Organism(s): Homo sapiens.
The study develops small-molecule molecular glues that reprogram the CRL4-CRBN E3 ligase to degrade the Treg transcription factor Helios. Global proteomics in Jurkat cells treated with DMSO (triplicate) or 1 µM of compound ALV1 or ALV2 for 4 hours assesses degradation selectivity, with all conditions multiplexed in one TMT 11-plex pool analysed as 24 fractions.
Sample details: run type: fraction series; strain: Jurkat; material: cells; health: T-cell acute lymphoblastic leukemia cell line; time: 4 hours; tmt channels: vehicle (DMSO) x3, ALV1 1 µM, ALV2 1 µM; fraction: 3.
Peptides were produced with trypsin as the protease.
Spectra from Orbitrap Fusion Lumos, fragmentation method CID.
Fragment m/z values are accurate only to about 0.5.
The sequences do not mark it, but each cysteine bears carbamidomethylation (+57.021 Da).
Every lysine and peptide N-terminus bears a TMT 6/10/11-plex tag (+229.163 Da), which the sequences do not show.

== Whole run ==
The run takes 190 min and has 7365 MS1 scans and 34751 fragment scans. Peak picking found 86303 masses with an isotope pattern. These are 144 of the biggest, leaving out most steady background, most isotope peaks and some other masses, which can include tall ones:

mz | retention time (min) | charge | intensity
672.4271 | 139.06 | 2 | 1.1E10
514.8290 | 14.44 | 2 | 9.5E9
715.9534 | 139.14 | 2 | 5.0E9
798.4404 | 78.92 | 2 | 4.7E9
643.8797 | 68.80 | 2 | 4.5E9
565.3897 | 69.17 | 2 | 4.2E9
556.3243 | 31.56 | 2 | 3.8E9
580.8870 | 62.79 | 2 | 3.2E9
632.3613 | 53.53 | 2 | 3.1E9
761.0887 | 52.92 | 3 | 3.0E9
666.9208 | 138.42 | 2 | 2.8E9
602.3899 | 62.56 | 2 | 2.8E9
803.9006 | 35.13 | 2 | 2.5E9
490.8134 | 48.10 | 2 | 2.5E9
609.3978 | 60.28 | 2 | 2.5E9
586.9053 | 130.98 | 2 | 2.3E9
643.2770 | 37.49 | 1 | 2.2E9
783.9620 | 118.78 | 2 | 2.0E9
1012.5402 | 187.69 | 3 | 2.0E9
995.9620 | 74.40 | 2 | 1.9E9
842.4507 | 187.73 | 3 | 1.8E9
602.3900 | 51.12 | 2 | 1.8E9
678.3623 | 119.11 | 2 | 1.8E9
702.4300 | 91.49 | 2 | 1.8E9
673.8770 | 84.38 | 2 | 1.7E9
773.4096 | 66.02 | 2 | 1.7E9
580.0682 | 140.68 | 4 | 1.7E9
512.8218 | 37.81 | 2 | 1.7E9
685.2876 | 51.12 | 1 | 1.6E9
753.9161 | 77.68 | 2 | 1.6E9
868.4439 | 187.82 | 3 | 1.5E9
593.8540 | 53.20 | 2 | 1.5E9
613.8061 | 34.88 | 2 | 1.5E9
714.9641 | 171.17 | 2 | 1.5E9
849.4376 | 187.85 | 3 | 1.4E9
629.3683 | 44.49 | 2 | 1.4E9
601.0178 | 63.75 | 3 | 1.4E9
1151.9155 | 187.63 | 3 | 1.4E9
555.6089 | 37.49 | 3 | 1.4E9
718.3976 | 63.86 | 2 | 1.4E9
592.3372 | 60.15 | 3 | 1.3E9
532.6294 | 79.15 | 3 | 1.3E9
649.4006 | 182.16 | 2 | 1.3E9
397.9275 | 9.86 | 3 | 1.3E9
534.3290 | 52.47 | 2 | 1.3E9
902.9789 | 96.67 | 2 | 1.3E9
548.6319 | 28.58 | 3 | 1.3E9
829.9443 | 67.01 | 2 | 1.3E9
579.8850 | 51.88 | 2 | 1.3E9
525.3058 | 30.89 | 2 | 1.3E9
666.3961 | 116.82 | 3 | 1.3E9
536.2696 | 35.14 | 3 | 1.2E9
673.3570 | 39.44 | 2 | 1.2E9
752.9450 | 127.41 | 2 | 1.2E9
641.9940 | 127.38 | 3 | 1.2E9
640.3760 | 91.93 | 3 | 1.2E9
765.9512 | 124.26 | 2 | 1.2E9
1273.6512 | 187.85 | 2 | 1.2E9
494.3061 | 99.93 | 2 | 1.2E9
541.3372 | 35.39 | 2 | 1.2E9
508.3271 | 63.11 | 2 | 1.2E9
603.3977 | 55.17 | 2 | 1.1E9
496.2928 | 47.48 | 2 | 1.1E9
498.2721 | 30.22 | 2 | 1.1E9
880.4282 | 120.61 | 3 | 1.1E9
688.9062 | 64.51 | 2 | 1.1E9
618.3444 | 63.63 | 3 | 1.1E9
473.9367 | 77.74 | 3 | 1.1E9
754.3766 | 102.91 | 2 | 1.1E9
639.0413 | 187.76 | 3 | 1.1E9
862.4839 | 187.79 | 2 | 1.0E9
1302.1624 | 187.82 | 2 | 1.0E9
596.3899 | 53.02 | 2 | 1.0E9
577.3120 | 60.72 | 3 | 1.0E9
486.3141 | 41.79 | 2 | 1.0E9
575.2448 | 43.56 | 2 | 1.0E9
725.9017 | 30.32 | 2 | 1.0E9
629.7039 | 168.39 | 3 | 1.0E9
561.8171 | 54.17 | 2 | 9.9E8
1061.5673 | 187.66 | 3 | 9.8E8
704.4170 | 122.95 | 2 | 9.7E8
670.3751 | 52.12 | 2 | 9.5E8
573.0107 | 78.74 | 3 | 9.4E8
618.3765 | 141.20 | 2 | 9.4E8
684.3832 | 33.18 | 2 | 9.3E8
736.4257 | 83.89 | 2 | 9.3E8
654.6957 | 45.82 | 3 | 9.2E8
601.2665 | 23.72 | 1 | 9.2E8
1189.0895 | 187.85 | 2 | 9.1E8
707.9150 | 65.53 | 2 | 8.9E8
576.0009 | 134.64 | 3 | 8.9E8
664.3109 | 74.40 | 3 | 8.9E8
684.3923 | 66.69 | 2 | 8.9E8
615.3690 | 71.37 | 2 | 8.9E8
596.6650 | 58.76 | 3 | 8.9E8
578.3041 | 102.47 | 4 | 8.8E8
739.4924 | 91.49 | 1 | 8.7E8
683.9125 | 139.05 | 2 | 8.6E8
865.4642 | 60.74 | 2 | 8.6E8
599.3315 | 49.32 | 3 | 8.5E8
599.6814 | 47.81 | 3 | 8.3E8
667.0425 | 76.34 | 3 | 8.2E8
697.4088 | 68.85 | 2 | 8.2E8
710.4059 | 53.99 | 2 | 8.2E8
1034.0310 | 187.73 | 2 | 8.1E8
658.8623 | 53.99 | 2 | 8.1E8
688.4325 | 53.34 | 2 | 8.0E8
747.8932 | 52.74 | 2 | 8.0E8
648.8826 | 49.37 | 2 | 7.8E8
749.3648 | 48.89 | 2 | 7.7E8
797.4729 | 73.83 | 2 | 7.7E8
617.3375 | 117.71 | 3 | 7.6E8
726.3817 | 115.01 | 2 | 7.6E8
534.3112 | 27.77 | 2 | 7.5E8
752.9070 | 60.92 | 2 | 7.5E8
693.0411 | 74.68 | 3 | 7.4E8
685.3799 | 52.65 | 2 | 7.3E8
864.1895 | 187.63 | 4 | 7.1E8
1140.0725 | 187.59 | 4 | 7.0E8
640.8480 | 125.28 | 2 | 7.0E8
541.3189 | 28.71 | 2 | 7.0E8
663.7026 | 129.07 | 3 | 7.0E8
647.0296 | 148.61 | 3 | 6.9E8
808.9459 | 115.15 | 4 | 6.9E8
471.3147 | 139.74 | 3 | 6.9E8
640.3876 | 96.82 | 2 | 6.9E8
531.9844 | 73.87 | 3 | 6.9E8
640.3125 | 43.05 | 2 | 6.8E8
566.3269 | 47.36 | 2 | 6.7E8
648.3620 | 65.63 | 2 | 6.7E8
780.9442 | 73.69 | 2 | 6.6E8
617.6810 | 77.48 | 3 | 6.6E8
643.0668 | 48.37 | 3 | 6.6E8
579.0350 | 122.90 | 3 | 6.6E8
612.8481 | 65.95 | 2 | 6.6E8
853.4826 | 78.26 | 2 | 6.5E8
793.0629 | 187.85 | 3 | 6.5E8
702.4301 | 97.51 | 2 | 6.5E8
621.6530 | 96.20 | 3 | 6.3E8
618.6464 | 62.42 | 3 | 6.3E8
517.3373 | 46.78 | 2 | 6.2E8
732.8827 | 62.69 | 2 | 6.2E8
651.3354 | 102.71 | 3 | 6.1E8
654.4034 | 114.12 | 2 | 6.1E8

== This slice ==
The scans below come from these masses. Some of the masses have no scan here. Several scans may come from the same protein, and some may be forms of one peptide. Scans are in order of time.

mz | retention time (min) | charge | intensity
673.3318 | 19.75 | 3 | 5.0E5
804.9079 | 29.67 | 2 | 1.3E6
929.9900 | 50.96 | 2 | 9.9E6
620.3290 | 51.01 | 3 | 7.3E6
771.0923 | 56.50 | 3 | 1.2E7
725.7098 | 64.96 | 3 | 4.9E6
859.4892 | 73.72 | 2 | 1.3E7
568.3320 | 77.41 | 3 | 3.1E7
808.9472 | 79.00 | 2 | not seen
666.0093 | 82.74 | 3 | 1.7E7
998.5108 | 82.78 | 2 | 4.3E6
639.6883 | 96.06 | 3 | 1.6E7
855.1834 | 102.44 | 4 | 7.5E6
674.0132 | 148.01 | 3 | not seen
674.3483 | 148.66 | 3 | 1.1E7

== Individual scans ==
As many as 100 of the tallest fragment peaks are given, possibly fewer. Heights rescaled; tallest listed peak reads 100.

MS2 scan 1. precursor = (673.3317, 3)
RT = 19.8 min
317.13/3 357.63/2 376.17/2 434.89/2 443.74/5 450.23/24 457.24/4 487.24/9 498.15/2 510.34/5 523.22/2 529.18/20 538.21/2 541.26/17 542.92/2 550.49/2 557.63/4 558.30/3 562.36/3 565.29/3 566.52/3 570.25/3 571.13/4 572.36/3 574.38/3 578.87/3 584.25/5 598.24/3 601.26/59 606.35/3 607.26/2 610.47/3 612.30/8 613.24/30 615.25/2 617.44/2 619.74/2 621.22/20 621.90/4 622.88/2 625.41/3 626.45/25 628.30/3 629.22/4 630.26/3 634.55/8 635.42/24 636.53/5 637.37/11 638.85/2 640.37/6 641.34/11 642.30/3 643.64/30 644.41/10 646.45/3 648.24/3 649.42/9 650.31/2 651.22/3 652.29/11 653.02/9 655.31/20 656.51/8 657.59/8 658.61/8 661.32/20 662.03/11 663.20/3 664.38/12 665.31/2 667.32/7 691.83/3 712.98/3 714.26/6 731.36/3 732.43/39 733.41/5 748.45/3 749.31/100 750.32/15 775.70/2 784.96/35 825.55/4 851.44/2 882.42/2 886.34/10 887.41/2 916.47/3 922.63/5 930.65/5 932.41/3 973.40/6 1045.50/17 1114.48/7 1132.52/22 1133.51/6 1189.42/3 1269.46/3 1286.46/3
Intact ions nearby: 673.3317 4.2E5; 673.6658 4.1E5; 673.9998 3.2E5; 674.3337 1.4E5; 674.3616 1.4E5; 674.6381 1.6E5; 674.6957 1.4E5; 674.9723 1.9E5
First choice: SLGSSAPSESHPSDFQR
Confidence: very strong
Source protein: Regulation of nuclear pre-mRNA domain-containing protein 2 (RPRD2, Q5VT52)
Fragment ions: b1 317.13 | y3 450.23 | b3 or y8 2+ 487.24 | y4 565.29 | b4 574.38 | b11-H2O 2+ 626.45 | b11 2+ 635.42 | y11 2+ 643.64 | y5 652.29 | b5 661.32 | b6 732.43 | b6 isotope 733.41 | y6 749.31 | y6 isotope 750.32 | b14 2+ 784.96 | y16 2+ 851.44 | y7 886.34 | y7 isotope 887.41 | b8 916.47 | y8 973.40 | b9 1045.50 | b10-H2O 1114.48 | b10 1132.52 | b10 isotope 1133.51 | y10 1189.42 | y11 1286.46

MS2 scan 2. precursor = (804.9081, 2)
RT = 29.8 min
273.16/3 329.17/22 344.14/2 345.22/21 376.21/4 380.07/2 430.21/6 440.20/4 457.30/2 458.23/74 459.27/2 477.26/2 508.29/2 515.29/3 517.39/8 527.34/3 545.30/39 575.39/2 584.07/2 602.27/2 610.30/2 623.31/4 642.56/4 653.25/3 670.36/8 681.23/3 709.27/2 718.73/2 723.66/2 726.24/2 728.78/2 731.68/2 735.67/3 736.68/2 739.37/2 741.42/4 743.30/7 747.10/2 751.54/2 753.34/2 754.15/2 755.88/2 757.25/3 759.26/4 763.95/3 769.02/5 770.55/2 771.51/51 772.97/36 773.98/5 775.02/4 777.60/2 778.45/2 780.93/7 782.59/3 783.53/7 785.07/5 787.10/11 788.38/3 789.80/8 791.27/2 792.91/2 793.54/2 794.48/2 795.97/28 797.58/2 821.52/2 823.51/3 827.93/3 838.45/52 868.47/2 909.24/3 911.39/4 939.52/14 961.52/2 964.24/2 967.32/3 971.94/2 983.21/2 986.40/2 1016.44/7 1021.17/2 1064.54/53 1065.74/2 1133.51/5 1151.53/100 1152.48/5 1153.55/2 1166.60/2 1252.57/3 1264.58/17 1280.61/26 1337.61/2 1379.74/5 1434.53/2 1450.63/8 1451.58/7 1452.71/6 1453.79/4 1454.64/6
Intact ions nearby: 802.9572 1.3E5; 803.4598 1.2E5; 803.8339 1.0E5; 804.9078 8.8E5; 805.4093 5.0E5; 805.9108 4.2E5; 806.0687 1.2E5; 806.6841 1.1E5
First choice: DLSPEPAPDEGPR
Confidence: very strong
Source protein: Bromo adjacent homology domain-containing 1 protein (BAHD1, Q8TBE0)
Fragment ions: y3 329.17 | b1 345.22 | a2 430.21 | y4 or b2 458.23 | a3 517.39 | b3-H2O 527.34 | b3 545.30 | y6-NH3 653.25 | y6 670.36 | y7 741.42 | b5-H2O 753.34 | b5 771.51 | precursor-H2O 2+ 795.97 | y8 838.45 | b6 868.47 | b7 939.52 | y10 1064.54 | y11 1151.53 | y11 isotope 1152.48 | a10 1252.57 | y12 1264.58 | b10 1280.61 | b11 1337.61

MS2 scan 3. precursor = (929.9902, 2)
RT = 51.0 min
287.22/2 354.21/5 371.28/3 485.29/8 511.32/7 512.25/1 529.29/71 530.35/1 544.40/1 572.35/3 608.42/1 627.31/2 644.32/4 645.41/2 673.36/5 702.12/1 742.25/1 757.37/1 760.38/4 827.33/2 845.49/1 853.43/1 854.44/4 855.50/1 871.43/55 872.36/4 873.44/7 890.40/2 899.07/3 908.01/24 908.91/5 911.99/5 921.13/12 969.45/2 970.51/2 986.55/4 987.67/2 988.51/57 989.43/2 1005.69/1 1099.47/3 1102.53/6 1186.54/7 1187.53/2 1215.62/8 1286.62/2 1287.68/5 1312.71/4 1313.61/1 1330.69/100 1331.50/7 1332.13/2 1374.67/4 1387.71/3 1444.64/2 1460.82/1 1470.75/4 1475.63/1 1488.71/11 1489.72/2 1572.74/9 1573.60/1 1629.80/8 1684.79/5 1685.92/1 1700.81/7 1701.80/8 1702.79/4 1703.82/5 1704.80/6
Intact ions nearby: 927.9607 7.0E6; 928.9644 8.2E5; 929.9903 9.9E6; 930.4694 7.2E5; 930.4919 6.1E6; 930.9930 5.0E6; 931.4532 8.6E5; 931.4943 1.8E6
First choice: GPTSTSIDNIDGTPVR
Confidence: very strong
Source protein: Regulation of nuclear pre-mRNA domain-containing protein 2 (RPRD2, Q5VT52)
Fragment ions: b1 287.22 | y3-NH3 354.21 | y3 371.28 | b3 485.29 | y5-H2O 511.32 | y5 529.29 | y5 isotope 530.35 | b4 572.35 | y6 644.32 | b5 673.36 | y7 757.37 | b6 760.38 | y8-H2O 853.43 | y8-NH3 854.44 | y8 871.43 | y8 isotope 872.36 | b7 873.44 | precursor-H2O 2+ 921.13 | b8-H2O 970.51 | y9 986.55 | y9 isotope 987.67 | b8 988.51 | b8 isotope 989.43 | y10 1099.47 | b9 1102.53 | y11 1186.54 | y11 isotope 1187.53 | b10 1215.62 | y12 1287.68 | b11-H2O 1312.71 | b11 1330.69 | b11 isotope 1331.50 | y13 1374.67 | b12 1387.71 | b13-H2O 1470.75 | b13 1488.71 | b13 isotope 1489.72 | y15 1572.74 | y15 isotope 1573.60 | b15 1684.79 | b15 isotope 1685.92

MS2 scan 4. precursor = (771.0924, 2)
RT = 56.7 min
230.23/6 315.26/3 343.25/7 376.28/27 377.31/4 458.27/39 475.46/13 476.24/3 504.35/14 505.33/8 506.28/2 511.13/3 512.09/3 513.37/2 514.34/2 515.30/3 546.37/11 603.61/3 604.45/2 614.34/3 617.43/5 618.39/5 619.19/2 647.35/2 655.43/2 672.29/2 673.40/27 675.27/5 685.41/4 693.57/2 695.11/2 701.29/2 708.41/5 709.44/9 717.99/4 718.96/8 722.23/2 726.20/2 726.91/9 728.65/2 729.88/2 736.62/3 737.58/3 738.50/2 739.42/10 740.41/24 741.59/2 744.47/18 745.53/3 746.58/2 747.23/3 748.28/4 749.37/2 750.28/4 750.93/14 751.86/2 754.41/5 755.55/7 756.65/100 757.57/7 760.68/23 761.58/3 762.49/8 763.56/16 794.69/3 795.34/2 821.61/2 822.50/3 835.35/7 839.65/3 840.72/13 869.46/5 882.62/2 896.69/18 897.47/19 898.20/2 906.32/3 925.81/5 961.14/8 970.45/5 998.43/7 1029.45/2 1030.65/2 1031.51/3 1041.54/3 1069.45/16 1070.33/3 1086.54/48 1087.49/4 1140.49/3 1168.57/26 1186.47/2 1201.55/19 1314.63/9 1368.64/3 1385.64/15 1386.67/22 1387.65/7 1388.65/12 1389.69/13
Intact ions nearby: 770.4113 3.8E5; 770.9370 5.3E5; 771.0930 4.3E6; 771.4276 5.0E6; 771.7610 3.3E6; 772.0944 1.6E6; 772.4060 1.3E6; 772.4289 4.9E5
First choice: unidentified

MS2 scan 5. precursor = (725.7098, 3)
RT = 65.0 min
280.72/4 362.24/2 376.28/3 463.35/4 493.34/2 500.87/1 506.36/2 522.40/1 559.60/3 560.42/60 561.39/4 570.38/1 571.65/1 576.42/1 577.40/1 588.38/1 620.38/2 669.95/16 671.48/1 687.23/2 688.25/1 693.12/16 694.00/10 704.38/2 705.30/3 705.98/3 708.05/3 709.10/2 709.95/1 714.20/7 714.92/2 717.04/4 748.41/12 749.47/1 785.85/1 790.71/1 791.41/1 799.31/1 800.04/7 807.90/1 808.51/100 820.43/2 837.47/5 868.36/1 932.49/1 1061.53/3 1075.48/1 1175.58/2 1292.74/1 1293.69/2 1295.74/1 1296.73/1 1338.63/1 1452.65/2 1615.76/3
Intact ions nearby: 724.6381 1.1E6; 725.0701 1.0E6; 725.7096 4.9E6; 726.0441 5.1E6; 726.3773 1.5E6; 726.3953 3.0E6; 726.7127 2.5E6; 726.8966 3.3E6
First choice: IYNQPSENYNYPSK
Confidence: very strong
Source protein: Transmembrane 6 superfamily member 1 (TM6SF1, Q9BZW5)
Fragment ions: y3 2+ 280.72 | y1 376.28 | y2 463.35 | b2 506.36 | y3 560.42 | y3 isotope 561.39 | b3 620.38 | b9 2+ 669.95 | y10 2+ 714.20 | b4 748.41 | b4 isotope 749.47 | b11 2+ 808.51 | y5-NH3 820.43 | y5 837.47 | b7 1061.53 | b8 1175.58 | b9 1338.63 | b10 1452.65 | b11 1615.76

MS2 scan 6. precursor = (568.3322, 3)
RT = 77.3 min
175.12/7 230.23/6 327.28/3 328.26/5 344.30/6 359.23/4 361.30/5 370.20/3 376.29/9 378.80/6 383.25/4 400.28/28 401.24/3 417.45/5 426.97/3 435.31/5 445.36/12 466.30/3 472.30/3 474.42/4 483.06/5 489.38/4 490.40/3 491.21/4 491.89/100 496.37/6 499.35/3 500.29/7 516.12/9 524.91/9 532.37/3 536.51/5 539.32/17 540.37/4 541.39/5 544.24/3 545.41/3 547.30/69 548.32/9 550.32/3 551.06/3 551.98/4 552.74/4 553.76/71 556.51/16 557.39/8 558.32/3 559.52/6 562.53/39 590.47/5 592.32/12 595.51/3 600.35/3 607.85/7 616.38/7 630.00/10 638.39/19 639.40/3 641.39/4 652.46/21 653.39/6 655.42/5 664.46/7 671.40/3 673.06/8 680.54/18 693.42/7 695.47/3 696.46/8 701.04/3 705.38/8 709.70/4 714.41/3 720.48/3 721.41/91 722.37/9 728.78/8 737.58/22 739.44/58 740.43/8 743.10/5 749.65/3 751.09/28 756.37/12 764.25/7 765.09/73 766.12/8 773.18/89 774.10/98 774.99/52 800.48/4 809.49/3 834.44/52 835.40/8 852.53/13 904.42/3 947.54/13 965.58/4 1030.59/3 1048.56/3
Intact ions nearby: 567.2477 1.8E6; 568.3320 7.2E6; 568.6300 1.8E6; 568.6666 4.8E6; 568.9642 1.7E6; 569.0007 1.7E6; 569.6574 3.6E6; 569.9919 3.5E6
First choice: NTFELITVRPQR
Confidence: very strong
Source protein: Anillin (ANLN, Q9NQW6)
Fragment ions: y1 175.12 | b1 344.30 | y6 2+ 378.80 | y3-NH3 383.25 | y3 400.28 | y3 isotope 401.24 | y7 2+ 435.31 | b2 445.36 | y8 2+ 491.89 | b7 2+ 524.91 | y4-NH3 539.32 | y4-NH3 isotope 540.37 | y9-H2O 2+ 547.30 | y9 2+ 556.51 | precursor-H2O 3+ 562.53 | b3 592.32 | y10 2+ 630.00 | y5-NH3 638.39 | y5-NH3 isotope 639.40 | b9 2+ 652.46 | y5 655.42 | y11 2+ 680.54 | b4 721.41 | b4 isotope 722.37 | y6 756.37 | b11 2+ 765.09 | b5 834.44 | b5 isotope 835.40 | y7-NH3 852.53 | b6 947.54 | b7 1048.56

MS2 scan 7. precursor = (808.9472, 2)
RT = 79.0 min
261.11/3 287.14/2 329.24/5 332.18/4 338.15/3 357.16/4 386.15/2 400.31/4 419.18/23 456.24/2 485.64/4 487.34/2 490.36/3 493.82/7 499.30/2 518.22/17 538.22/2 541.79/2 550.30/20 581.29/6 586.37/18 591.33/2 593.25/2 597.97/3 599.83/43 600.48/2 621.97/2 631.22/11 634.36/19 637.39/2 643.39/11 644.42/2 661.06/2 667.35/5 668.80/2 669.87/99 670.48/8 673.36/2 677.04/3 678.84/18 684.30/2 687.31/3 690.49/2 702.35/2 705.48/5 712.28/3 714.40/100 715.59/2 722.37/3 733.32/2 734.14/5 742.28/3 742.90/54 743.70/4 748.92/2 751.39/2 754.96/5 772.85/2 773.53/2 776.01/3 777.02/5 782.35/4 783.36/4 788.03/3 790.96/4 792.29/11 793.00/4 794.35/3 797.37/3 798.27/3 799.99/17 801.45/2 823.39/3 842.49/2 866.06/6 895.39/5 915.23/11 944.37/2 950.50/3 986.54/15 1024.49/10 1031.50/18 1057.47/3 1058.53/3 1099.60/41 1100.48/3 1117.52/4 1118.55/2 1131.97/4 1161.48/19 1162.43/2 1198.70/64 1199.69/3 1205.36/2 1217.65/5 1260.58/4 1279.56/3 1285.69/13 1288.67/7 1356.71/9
First choice: VASVSQNAIVSAAGN
Confidence: very strong
Source protein: Nuclear pore complex protein Nup155 (NUP155, O75694)
Fragment ions: y3 261.11 | b1 329.24 | y4 332.18 | b2 400.31 | y5 419.18 | y6 518.22 | b4 586.37 | y7 631.22 | b5 673.36 | y8-H2O 684.30 | y8 702.35 | b6-H2O 783.36 | precursor-H2O 2+ 799.99 | b6 801.45 | b8 986.54 | y11 1031.50 | b9 1099.60 | b9 isotope 1100.48 | b10 1198.70 | b10 isotope 1199.69 | y13 1217.65 | b11 1285.69 | y14 1288.67 | b12 1356.71

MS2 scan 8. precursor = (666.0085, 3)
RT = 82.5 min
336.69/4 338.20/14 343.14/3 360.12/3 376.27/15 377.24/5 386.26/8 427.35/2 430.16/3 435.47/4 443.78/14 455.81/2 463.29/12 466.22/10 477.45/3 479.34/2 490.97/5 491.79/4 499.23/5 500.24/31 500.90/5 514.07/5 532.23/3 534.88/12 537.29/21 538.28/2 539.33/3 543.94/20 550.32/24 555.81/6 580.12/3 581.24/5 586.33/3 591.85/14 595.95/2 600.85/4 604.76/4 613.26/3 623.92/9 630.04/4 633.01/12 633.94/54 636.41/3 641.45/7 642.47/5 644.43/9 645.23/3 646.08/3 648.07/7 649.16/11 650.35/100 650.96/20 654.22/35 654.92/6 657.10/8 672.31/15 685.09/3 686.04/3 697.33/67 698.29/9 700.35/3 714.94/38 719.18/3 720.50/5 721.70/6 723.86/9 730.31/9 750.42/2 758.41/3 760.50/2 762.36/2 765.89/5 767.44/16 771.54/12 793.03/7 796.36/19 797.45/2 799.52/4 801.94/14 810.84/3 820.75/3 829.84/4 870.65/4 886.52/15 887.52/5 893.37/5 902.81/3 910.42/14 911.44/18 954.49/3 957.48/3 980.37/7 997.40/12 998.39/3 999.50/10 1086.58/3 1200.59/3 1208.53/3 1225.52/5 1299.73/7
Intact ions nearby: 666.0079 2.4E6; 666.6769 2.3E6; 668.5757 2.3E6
First choice: ISNQVDLSNVCAQYR
Confidence: very strong
Source protein: Nuclear pore complex protein Nup155 (NUP155, O75694)
Fragment ions: y2 338.20 | b6 2+ 443.78 | y7 2+ 455.81 | y3 466.22 | y8 2+ 499.23 | b7 2+ 500.24 | b8-H2O 2+ 534.88 | y4 537.29 | y4 isotope 538.28 | b8 2+ 543.94 | y9 2+ 555.81 | b9-H2O 2+ 591.85 | b9 2+ 600.85 | y10 2+ 613.26 | a4 644.43 | b10 2+ 650.35 | b4 672.31 | y5 697.33 | y5 isotope 698.29 | b11 2+ 730.31 | b12 2+ 765.89 | b5 771.54 | y6 796.36 | y6 isotope 797.45 | b6 886.52 | b6 isotope 887.52 | y7 910.42 | b14 2+ 911.44 | y8 997.40 | y8 isotope 998.39 | b7 999.50 | b8 1086.58 | b9 1200.59 | y10 1225.52 | b10 1299.73

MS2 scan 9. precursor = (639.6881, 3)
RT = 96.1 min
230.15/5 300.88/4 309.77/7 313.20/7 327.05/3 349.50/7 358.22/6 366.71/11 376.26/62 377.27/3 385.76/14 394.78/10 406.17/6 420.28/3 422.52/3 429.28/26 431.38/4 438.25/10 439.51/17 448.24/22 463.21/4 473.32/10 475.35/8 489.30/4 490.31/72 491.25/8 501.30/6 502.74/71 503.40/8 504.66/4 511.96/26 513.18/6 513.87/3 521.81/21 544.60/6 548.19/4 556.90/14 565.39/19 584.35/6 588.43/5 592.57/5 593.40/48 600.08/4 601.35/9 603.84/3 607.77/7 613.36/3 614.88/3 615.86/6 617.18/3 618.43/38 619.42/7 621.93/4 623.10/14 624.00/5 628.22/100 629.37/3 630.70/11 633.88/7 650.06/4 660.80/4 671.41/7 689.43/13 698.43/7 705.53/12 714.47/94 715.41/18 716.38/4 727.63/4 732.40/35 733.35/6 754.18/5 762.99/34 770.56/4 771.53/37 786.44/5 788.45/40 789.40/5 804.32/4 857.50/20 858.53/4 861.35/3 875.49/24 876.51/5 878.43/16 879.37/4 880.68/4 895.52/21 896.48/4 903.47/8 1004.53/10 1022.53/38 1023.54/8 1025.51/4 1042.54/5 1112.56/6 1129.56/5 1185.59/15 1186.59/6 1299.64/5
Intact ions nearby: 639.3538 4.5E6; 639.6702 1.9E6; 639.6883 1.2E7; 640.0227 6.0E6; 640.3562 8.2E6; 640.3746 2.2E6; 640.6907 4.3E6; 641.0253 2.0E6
First choice: SALSTVSFYNQNK
Confidence: very strong
Source protein: N-acetyltransferase ESCO2 (ESCO2, Q56NI9)
Fragment ions: y1-H2O 358.22 | y4 2+ 366.71 | y1 376.26 | y1 isotope 377.27 | b6-H2O 2+ 385.76 | b6 2+ 394.78 | b7-H2O 2+ 429.28 | b7 2+ 438.25 | y5 2+ 448.24 | a3 or y2-NH3 473.32 | y2 490.31 | y2 isotope 491.25 | b3 501.30 | b8-H2O 2+ 502.74 | b8 2+ 511.96 | y6 2+ 521.81 | y7 2+ 565.39 | b4 588.43 | b9 2+ 593.40 | y3-NH3 601.35 | y8 2+ 614.88 | y3 618.43 | y3 isotope 619.42 | b5-H2O 671.41 | b5 689.43 | b11-H2O 2+ 705.53 | b11 2+ 714.47 | y4 732.40 | y4 isotope 733.35 | b12 2+ 771.53 | b6 788.45 | b6 isotope 789.40 | b7-H2O 857.50 | b7-H2O isotope 858.53 | b7 875.49 | b7 isotope 876.51 | y5-NH3 878.43 | y5-NH3 isotope 879.37 | y5 895.52 | y5 isotope 896.48 | b8-H2O 1004.53 | b8 1022.53 | b8 isotope 1023.54 | y6 1042.54 | y7-NH3 1112.56 | y7 1129.56 | b9 1185.59 | b9 isotope 1186.59 | b10 1299.64

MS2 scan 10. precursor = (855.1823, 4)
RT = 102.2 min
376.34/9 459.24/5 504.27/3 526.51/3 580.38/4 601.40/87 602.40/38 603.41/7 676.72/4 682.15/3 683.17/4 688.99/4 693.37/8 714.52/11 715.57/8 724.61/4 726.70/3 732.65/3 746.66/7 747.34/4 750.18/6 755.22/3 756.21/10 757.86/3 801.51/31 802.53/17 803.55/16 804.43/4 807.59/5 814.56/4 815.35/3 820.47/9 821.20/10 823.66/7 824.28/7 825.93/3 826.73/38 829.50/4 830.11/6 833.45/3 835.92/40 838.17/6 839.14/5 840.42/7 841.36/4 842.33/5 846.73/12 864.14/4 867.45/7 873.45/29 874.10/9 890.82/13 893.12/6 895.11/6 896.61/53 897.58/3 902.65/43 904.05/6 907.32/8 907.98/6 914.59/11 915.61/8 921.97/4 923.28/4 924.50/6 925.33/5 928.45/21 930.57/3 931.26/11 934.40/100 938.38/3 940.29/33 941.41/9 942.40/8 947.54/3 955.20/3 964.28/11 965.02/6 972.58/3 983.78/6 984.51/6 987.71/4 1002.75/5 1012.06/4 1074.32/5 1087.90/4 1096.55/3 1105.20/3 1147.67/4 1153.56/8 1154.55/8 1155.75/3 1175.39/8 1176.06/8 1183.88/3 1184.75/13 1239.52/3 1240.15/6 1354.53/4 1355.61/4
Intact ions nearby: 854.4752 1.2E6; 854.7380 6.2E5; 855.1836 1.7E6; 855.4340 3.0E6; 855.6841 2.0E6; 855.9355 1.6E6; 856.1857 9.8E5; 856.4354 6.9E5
First choice: NDSFFTPDSNHNSLSQSTTGHLSLPQK
Confidence: very strong
Source protein: Regulation of nuclear pre-mRNA domain-containing protein 2 (RPRD2, Q5VT52)
Fragment ions: y1 376.34 | b2 459.24 | y2 504.27 | y3 601.40 | y3 isotope 602.40 | b4 693.37 | y4 714.52 | y5 801.51 | y5 isotope 802.53 | y21 3+ 826.73 | b5 840.42 | b5 isotope 841.36 | b13 2+ 846.73 | b22 3+ 873.45 | y6-H2O 896.61 | y6 914.59 | y16 2+ 964.28 | b8 1153.56 | b10 1354.53

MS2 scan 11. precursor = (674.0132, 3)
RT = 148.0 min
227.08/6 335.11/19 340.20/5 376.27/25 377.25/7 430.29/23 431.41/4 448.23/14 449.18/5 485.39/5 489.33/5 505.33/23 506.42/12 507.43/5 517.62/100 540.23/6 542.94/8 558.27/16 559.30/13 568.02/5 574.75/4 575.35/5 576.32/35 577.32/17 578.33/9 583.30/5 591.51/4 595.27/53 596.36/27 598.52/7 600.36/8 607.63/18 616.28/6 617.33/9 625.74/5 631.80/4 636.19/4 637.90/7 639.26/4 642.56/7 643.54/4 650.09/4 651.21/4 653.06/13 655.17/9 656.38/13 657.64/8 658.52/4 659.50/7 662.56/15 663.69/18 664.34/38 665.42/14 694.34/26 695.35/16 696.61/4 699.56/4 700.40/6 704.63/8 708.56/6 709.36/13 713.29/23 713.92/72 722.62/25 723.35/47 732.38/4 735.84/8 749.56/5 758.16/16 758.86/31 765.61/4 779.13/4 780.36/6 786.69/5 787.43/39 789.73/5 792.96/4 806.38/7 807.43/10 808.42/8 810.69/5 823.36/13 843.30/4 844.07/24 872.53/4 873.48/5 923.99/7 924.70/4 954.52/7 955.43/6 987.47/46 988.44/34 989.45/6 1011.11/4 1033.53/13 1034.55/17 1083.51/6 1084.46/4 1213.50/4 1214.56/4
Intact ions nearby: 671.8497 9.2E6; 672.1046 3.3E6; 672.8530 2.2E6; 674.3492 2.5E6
First choice: TVPEDTDPELVFLCR
Confidence: very strong
Source protein: Bromo adjacent homology domain-containing 1 protein (BAHD1, Q8TBE0)
Fragment ions: y2 335.11 | b2 430.29 | b2 isotope 431.41 | y3 448.23 | y3 isotope 449.18 | y8 2+ 517.62 | b8 2+ 542.94 | y9 2+ 574.75 | y4 595.27 | y4 isotope 596.36 | b9 2+ 607.63 | b4 656.38 | b10 2+ 663.69 | y5 694.34 | b11 2+ 713.29 | y6 807.43 | b6 872.53 | b7 987.47 | b7 isotope 988.44 | y8 1033.53 | b9 1213.50

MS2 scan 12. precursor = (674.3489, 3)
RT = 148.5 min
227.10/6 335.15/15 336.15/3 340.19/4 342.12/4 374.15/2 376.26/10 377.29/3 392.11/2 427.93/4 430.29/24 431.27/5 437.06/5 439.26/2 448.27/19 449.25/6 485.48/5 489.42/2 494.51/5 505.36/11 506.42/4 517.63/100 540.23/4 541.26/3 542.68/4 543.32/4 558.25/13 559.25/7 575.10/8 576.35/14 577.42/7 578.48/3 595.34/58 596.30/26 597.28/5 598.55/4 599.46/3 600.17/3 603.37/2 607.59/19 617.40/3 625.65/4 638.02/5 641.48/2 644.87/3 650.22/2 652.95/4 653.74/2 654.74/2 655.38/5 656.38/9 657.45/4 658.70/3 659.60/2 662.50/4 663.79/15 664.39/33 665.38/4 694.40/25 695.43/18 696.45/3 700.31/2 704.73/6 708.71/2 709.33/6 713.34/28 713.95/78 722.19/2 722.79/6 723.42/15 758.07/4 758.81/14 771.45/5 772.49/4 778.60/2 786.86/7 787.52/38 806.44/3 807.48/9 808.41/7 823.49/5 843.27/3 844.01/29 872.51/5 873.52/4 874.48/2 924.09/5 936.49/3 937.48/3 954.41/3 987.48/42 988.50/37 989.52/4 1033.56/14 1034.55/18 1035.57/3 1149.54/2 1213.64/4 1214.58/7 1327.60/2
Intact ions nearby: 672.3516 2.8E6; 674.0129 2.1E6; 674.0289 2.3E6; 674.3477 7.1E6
First choice: TVPEDTDPELVFLCR isolated at M+1
Confidence: very strong
Source protein: Bromo adjacent homology domain-containing 1 protein (BAHD1, Q8TBE0)
Fragment ions: y2 335.15 | b2 430.29 | y3 448.27 | y3 isotope 449.25 | y8 2+ 517.63 | y4 595.34 | y4 isotope 596.30 | b9 2+ 607.59 | b4 656.38 | b4 isotope 657.45 | b10 2+ 663.79 | y5 694.40 | b11 2+ 713.34 | b5 771.45 | y6 807.48 | b6 872.51 | y7 936.49 | b7 987.48 | y8 1033.56 | b9 1213.64

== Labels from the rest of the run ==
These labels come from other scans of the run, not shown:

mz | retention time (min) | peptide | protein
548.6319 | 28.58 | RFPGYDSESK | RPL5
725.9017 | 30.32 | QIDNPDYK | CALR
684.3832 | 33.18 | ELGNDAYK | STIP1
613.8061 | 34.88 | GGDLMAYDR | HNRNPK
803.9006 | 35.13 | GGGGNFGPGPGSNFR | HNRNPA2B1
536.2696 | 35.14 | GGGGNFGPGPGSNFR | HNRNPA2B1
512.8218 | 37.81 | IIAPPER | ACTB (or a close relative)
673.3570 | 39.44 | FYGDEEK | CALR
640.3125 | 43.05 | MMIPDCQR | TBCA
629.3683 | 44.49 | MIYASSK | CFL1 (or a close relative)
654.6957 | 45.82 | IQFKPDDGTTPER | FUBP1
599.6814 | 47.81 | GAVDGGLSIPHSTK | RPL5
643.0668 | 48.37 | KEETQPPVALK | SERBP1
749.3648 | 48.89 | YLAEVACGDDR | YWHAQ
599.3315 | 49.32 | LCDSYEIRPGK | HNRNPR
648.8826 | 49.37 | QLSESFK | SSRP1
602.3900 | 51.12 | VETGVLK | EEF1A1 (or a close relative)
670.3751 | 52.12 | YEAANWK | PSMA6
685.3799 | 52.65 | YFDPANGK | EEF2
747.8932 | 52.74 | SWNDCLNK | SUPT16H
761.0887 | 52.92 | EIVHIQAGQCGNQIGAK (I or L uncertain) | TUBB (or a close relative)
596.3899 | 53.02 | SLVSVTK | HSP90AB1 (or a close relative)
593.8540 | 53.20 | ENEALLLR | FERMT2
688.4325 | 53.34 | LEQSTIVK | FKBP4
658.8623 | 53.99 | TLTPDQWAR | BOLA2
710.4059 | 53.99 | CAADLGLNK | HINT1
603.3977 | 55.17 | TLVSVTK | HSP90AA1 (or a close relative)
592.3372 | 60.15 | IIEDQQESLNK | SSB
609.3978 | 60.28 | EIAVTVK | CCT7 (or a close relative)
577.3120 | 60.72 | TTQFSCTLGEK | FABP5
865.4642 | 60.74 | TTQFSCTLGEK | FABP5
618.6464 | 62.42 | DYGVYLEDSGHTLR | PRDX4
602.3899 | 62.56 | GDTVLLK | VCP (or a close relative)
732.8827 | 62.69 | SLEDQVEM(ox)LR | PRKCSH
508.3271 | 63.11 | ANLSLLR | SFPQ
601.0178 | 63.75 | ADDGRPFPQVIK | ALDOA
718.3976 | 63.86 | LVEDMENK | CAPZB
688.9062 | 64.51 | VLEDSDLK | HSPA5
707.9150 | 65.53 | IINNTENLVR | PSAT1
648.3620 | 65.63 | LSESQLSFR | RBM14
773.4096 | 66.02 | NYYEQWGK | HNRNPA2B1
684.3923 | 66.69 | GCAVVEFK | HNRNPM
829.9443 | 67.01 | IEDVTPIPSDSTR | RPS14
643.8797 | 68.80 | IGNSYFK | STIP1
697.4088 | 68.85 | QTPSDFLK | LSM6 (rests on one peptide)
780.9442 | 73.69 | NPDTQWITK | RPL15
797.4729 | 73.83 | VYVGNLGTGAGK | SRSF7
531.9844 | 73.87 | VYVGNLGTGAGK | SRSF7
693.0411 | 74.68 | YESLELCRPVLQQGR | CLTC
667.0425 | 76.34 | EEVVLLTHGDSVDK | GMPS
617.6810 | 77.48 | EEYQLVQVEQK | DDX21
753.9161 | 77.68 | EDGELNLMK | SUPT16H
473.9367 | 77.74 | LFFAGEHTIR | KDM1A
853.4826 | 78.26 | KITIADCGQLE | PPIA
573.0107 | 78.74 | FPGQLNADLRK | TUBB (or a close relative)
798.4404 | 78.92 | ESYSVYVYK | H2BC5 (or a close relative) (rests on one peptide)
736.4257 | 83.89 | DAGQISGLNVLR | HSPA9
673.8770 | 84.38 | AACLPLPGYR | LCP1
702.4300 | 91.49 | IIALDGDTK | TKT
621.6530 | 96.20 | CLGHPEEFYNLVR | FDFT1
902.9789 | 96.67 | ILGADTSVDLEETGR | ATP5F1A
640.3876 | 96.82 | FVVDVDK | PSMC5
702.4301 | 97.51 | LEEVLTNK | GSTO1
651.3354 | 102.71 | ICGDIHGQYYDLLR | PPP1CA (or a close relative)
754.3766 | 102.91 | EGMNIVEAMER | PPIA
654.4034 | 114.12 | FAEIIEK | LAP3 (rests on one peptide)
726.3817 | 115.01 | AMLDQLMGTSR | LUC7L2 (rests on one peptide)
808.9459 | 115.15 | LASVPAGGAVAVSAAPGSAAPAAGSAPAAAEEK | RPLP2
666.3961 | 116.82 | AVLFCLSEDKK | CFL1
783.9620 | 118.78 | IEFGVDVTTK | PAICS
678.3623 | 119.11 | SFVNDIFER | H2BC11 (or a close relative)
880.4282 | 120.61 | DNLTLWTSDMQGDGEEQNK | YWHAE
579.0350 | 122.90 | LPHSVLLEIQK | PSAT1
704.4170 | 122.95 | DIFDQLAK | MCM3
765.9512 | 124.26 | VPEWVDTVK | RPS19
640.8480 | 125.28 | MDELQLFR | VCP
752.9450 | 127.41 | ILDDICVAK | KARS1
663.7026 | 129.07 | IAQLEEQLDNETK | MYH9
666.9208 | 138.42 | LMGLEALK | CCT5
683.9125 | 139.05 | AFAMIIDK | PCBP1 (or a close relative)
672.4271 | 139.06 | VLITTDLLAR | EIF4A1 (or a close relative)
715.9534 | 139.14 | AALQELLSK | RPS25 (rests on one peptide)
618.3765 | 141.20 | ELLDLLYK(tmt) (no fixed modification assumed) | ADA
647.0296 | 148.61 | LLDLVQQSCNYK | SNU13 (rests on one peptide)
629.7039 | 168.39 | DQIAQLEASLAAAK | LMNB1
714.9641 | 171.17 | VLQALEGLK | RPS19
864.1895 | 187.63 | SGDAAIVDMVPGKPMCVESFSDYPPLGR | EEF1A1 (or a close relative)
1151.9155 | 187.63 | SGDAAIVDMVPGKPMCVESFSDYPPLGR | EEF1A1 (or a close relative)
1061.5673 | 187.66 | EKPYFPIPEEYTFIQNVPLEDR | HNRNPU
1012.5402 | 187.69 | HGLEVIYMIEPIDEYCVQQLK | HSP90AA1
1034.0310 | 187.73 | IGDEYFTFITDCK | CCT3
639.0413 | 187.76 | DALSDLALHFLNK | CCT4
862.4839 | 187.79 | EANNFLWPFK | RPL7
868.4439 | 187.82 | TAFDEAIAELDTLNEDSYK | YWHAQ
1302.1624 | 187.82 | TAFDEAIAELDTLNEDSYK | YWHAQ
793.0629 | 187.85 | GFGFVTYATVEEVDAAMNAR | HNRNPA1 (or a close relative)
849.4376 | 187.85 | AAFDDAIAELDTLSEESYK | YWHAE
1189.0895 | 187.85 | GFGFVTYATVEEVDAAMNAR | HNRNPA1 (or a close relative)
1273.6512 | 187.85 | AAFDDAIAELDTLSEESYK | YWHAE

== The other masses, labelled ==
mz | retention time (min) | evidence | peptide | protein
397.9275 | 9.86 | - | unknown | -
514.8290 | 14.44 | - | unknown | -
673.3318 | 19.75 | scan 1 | SLGSSAPSESHPSDFQR | RPRD2
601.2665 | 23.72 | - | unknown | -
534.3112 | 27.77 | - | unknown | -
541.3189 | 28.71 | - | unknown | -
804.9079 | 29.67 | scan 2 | DLSPEPAPDEGPR | BAHD1
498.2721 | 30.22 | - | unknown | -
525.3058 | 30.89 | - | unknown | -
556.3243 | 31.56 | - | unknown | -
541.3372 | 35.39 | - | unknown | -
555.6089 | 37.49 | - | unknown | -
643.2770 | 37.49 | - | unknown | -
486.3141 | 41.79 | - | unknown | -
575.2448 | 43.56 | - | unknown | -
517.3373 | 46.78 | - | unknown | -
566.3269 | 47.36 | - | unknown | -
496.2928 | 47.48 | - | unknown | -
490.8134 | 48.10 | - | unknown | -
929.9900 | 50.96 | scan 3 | GPTSTSIDNIDGTPVR | RPRD2
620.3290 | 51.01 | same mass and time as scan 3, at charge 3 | GPTSTSIDNIDGTPVR | RPRD2
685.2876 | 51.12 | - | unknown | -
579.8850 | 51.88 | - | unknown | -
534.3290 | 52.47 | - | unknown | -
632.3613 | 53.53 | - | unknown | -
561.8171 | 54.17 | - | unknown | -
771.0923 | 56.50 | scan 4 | unknown | -
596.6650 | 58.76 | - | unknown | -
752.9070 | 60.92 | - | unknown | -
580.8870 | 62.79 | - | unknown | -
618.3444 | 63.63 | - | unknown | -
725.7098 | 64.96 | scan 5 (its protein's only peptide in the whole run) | IYNQPSENYNYPSK | TM6SF1 (rests on one peptide)
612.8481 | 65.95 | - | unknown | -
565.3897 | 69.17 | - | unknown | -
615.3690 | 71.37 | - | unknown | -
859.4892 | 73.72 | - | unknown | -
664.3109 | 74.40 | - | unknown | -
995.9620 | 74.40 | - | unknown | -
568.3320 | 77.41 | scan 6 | NTFELITVRPQR | ANLN
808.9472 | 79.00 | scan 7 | VASVSQNAIVSAAGN | NUP155
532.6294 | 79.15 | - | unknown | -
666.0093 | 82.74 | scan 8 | ISNQVDLSNVCAQYR | NUP155
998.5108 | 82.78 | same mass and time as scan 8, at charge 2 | ISNQVDLSNVCAQYR | NUP155
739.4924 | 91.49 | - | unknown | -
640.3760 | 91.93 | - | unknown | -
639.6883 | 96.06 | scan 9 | SALSTVSFYNQNK | ESCO2
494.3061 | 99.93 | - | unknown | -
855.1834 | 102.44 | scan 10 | NDSFFTPDSNHNSLSQSTTGHLSLPQK | RPRD2
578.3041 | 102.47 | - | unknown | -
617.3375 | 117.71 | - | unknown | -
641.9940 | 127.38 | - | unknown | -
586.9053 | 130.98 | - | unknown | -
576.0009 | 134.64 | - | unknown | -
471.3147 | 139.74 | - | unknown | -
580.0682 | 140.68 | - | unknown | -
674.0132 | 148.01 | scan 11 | TVPEDTDPELVFLCR | BAHD1
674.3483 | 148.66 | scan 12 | TVPEDTDPELVFLCR isolated at M+1 | BAHD1
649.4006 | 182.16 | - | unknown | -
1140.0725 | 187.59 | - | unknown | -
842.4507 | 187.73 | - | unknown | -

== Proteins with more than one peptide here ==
- Scans 1, 3 and 10: 3 peptides of Regulation of nuclear pre-mRNA domain-containing protein 2 (RPRD2, Q5VT52). These scans cover residues 694-726 and 934-960 of its 1461 residues.
- Scans 2, 11 and 12: 2 peptides of Bromo adjacent homology domain-containing 1 protein (BAHD1, Q8TBE0). These scans cover residues 182-194 and 751-765 of its 780 residues.
- Scans 7 and 8: 2 peptides of Nuclear pore complex protein Nup155 (NUP155, O75694). These scans cover residues 315-329 and 907-921 of its 1391 residues.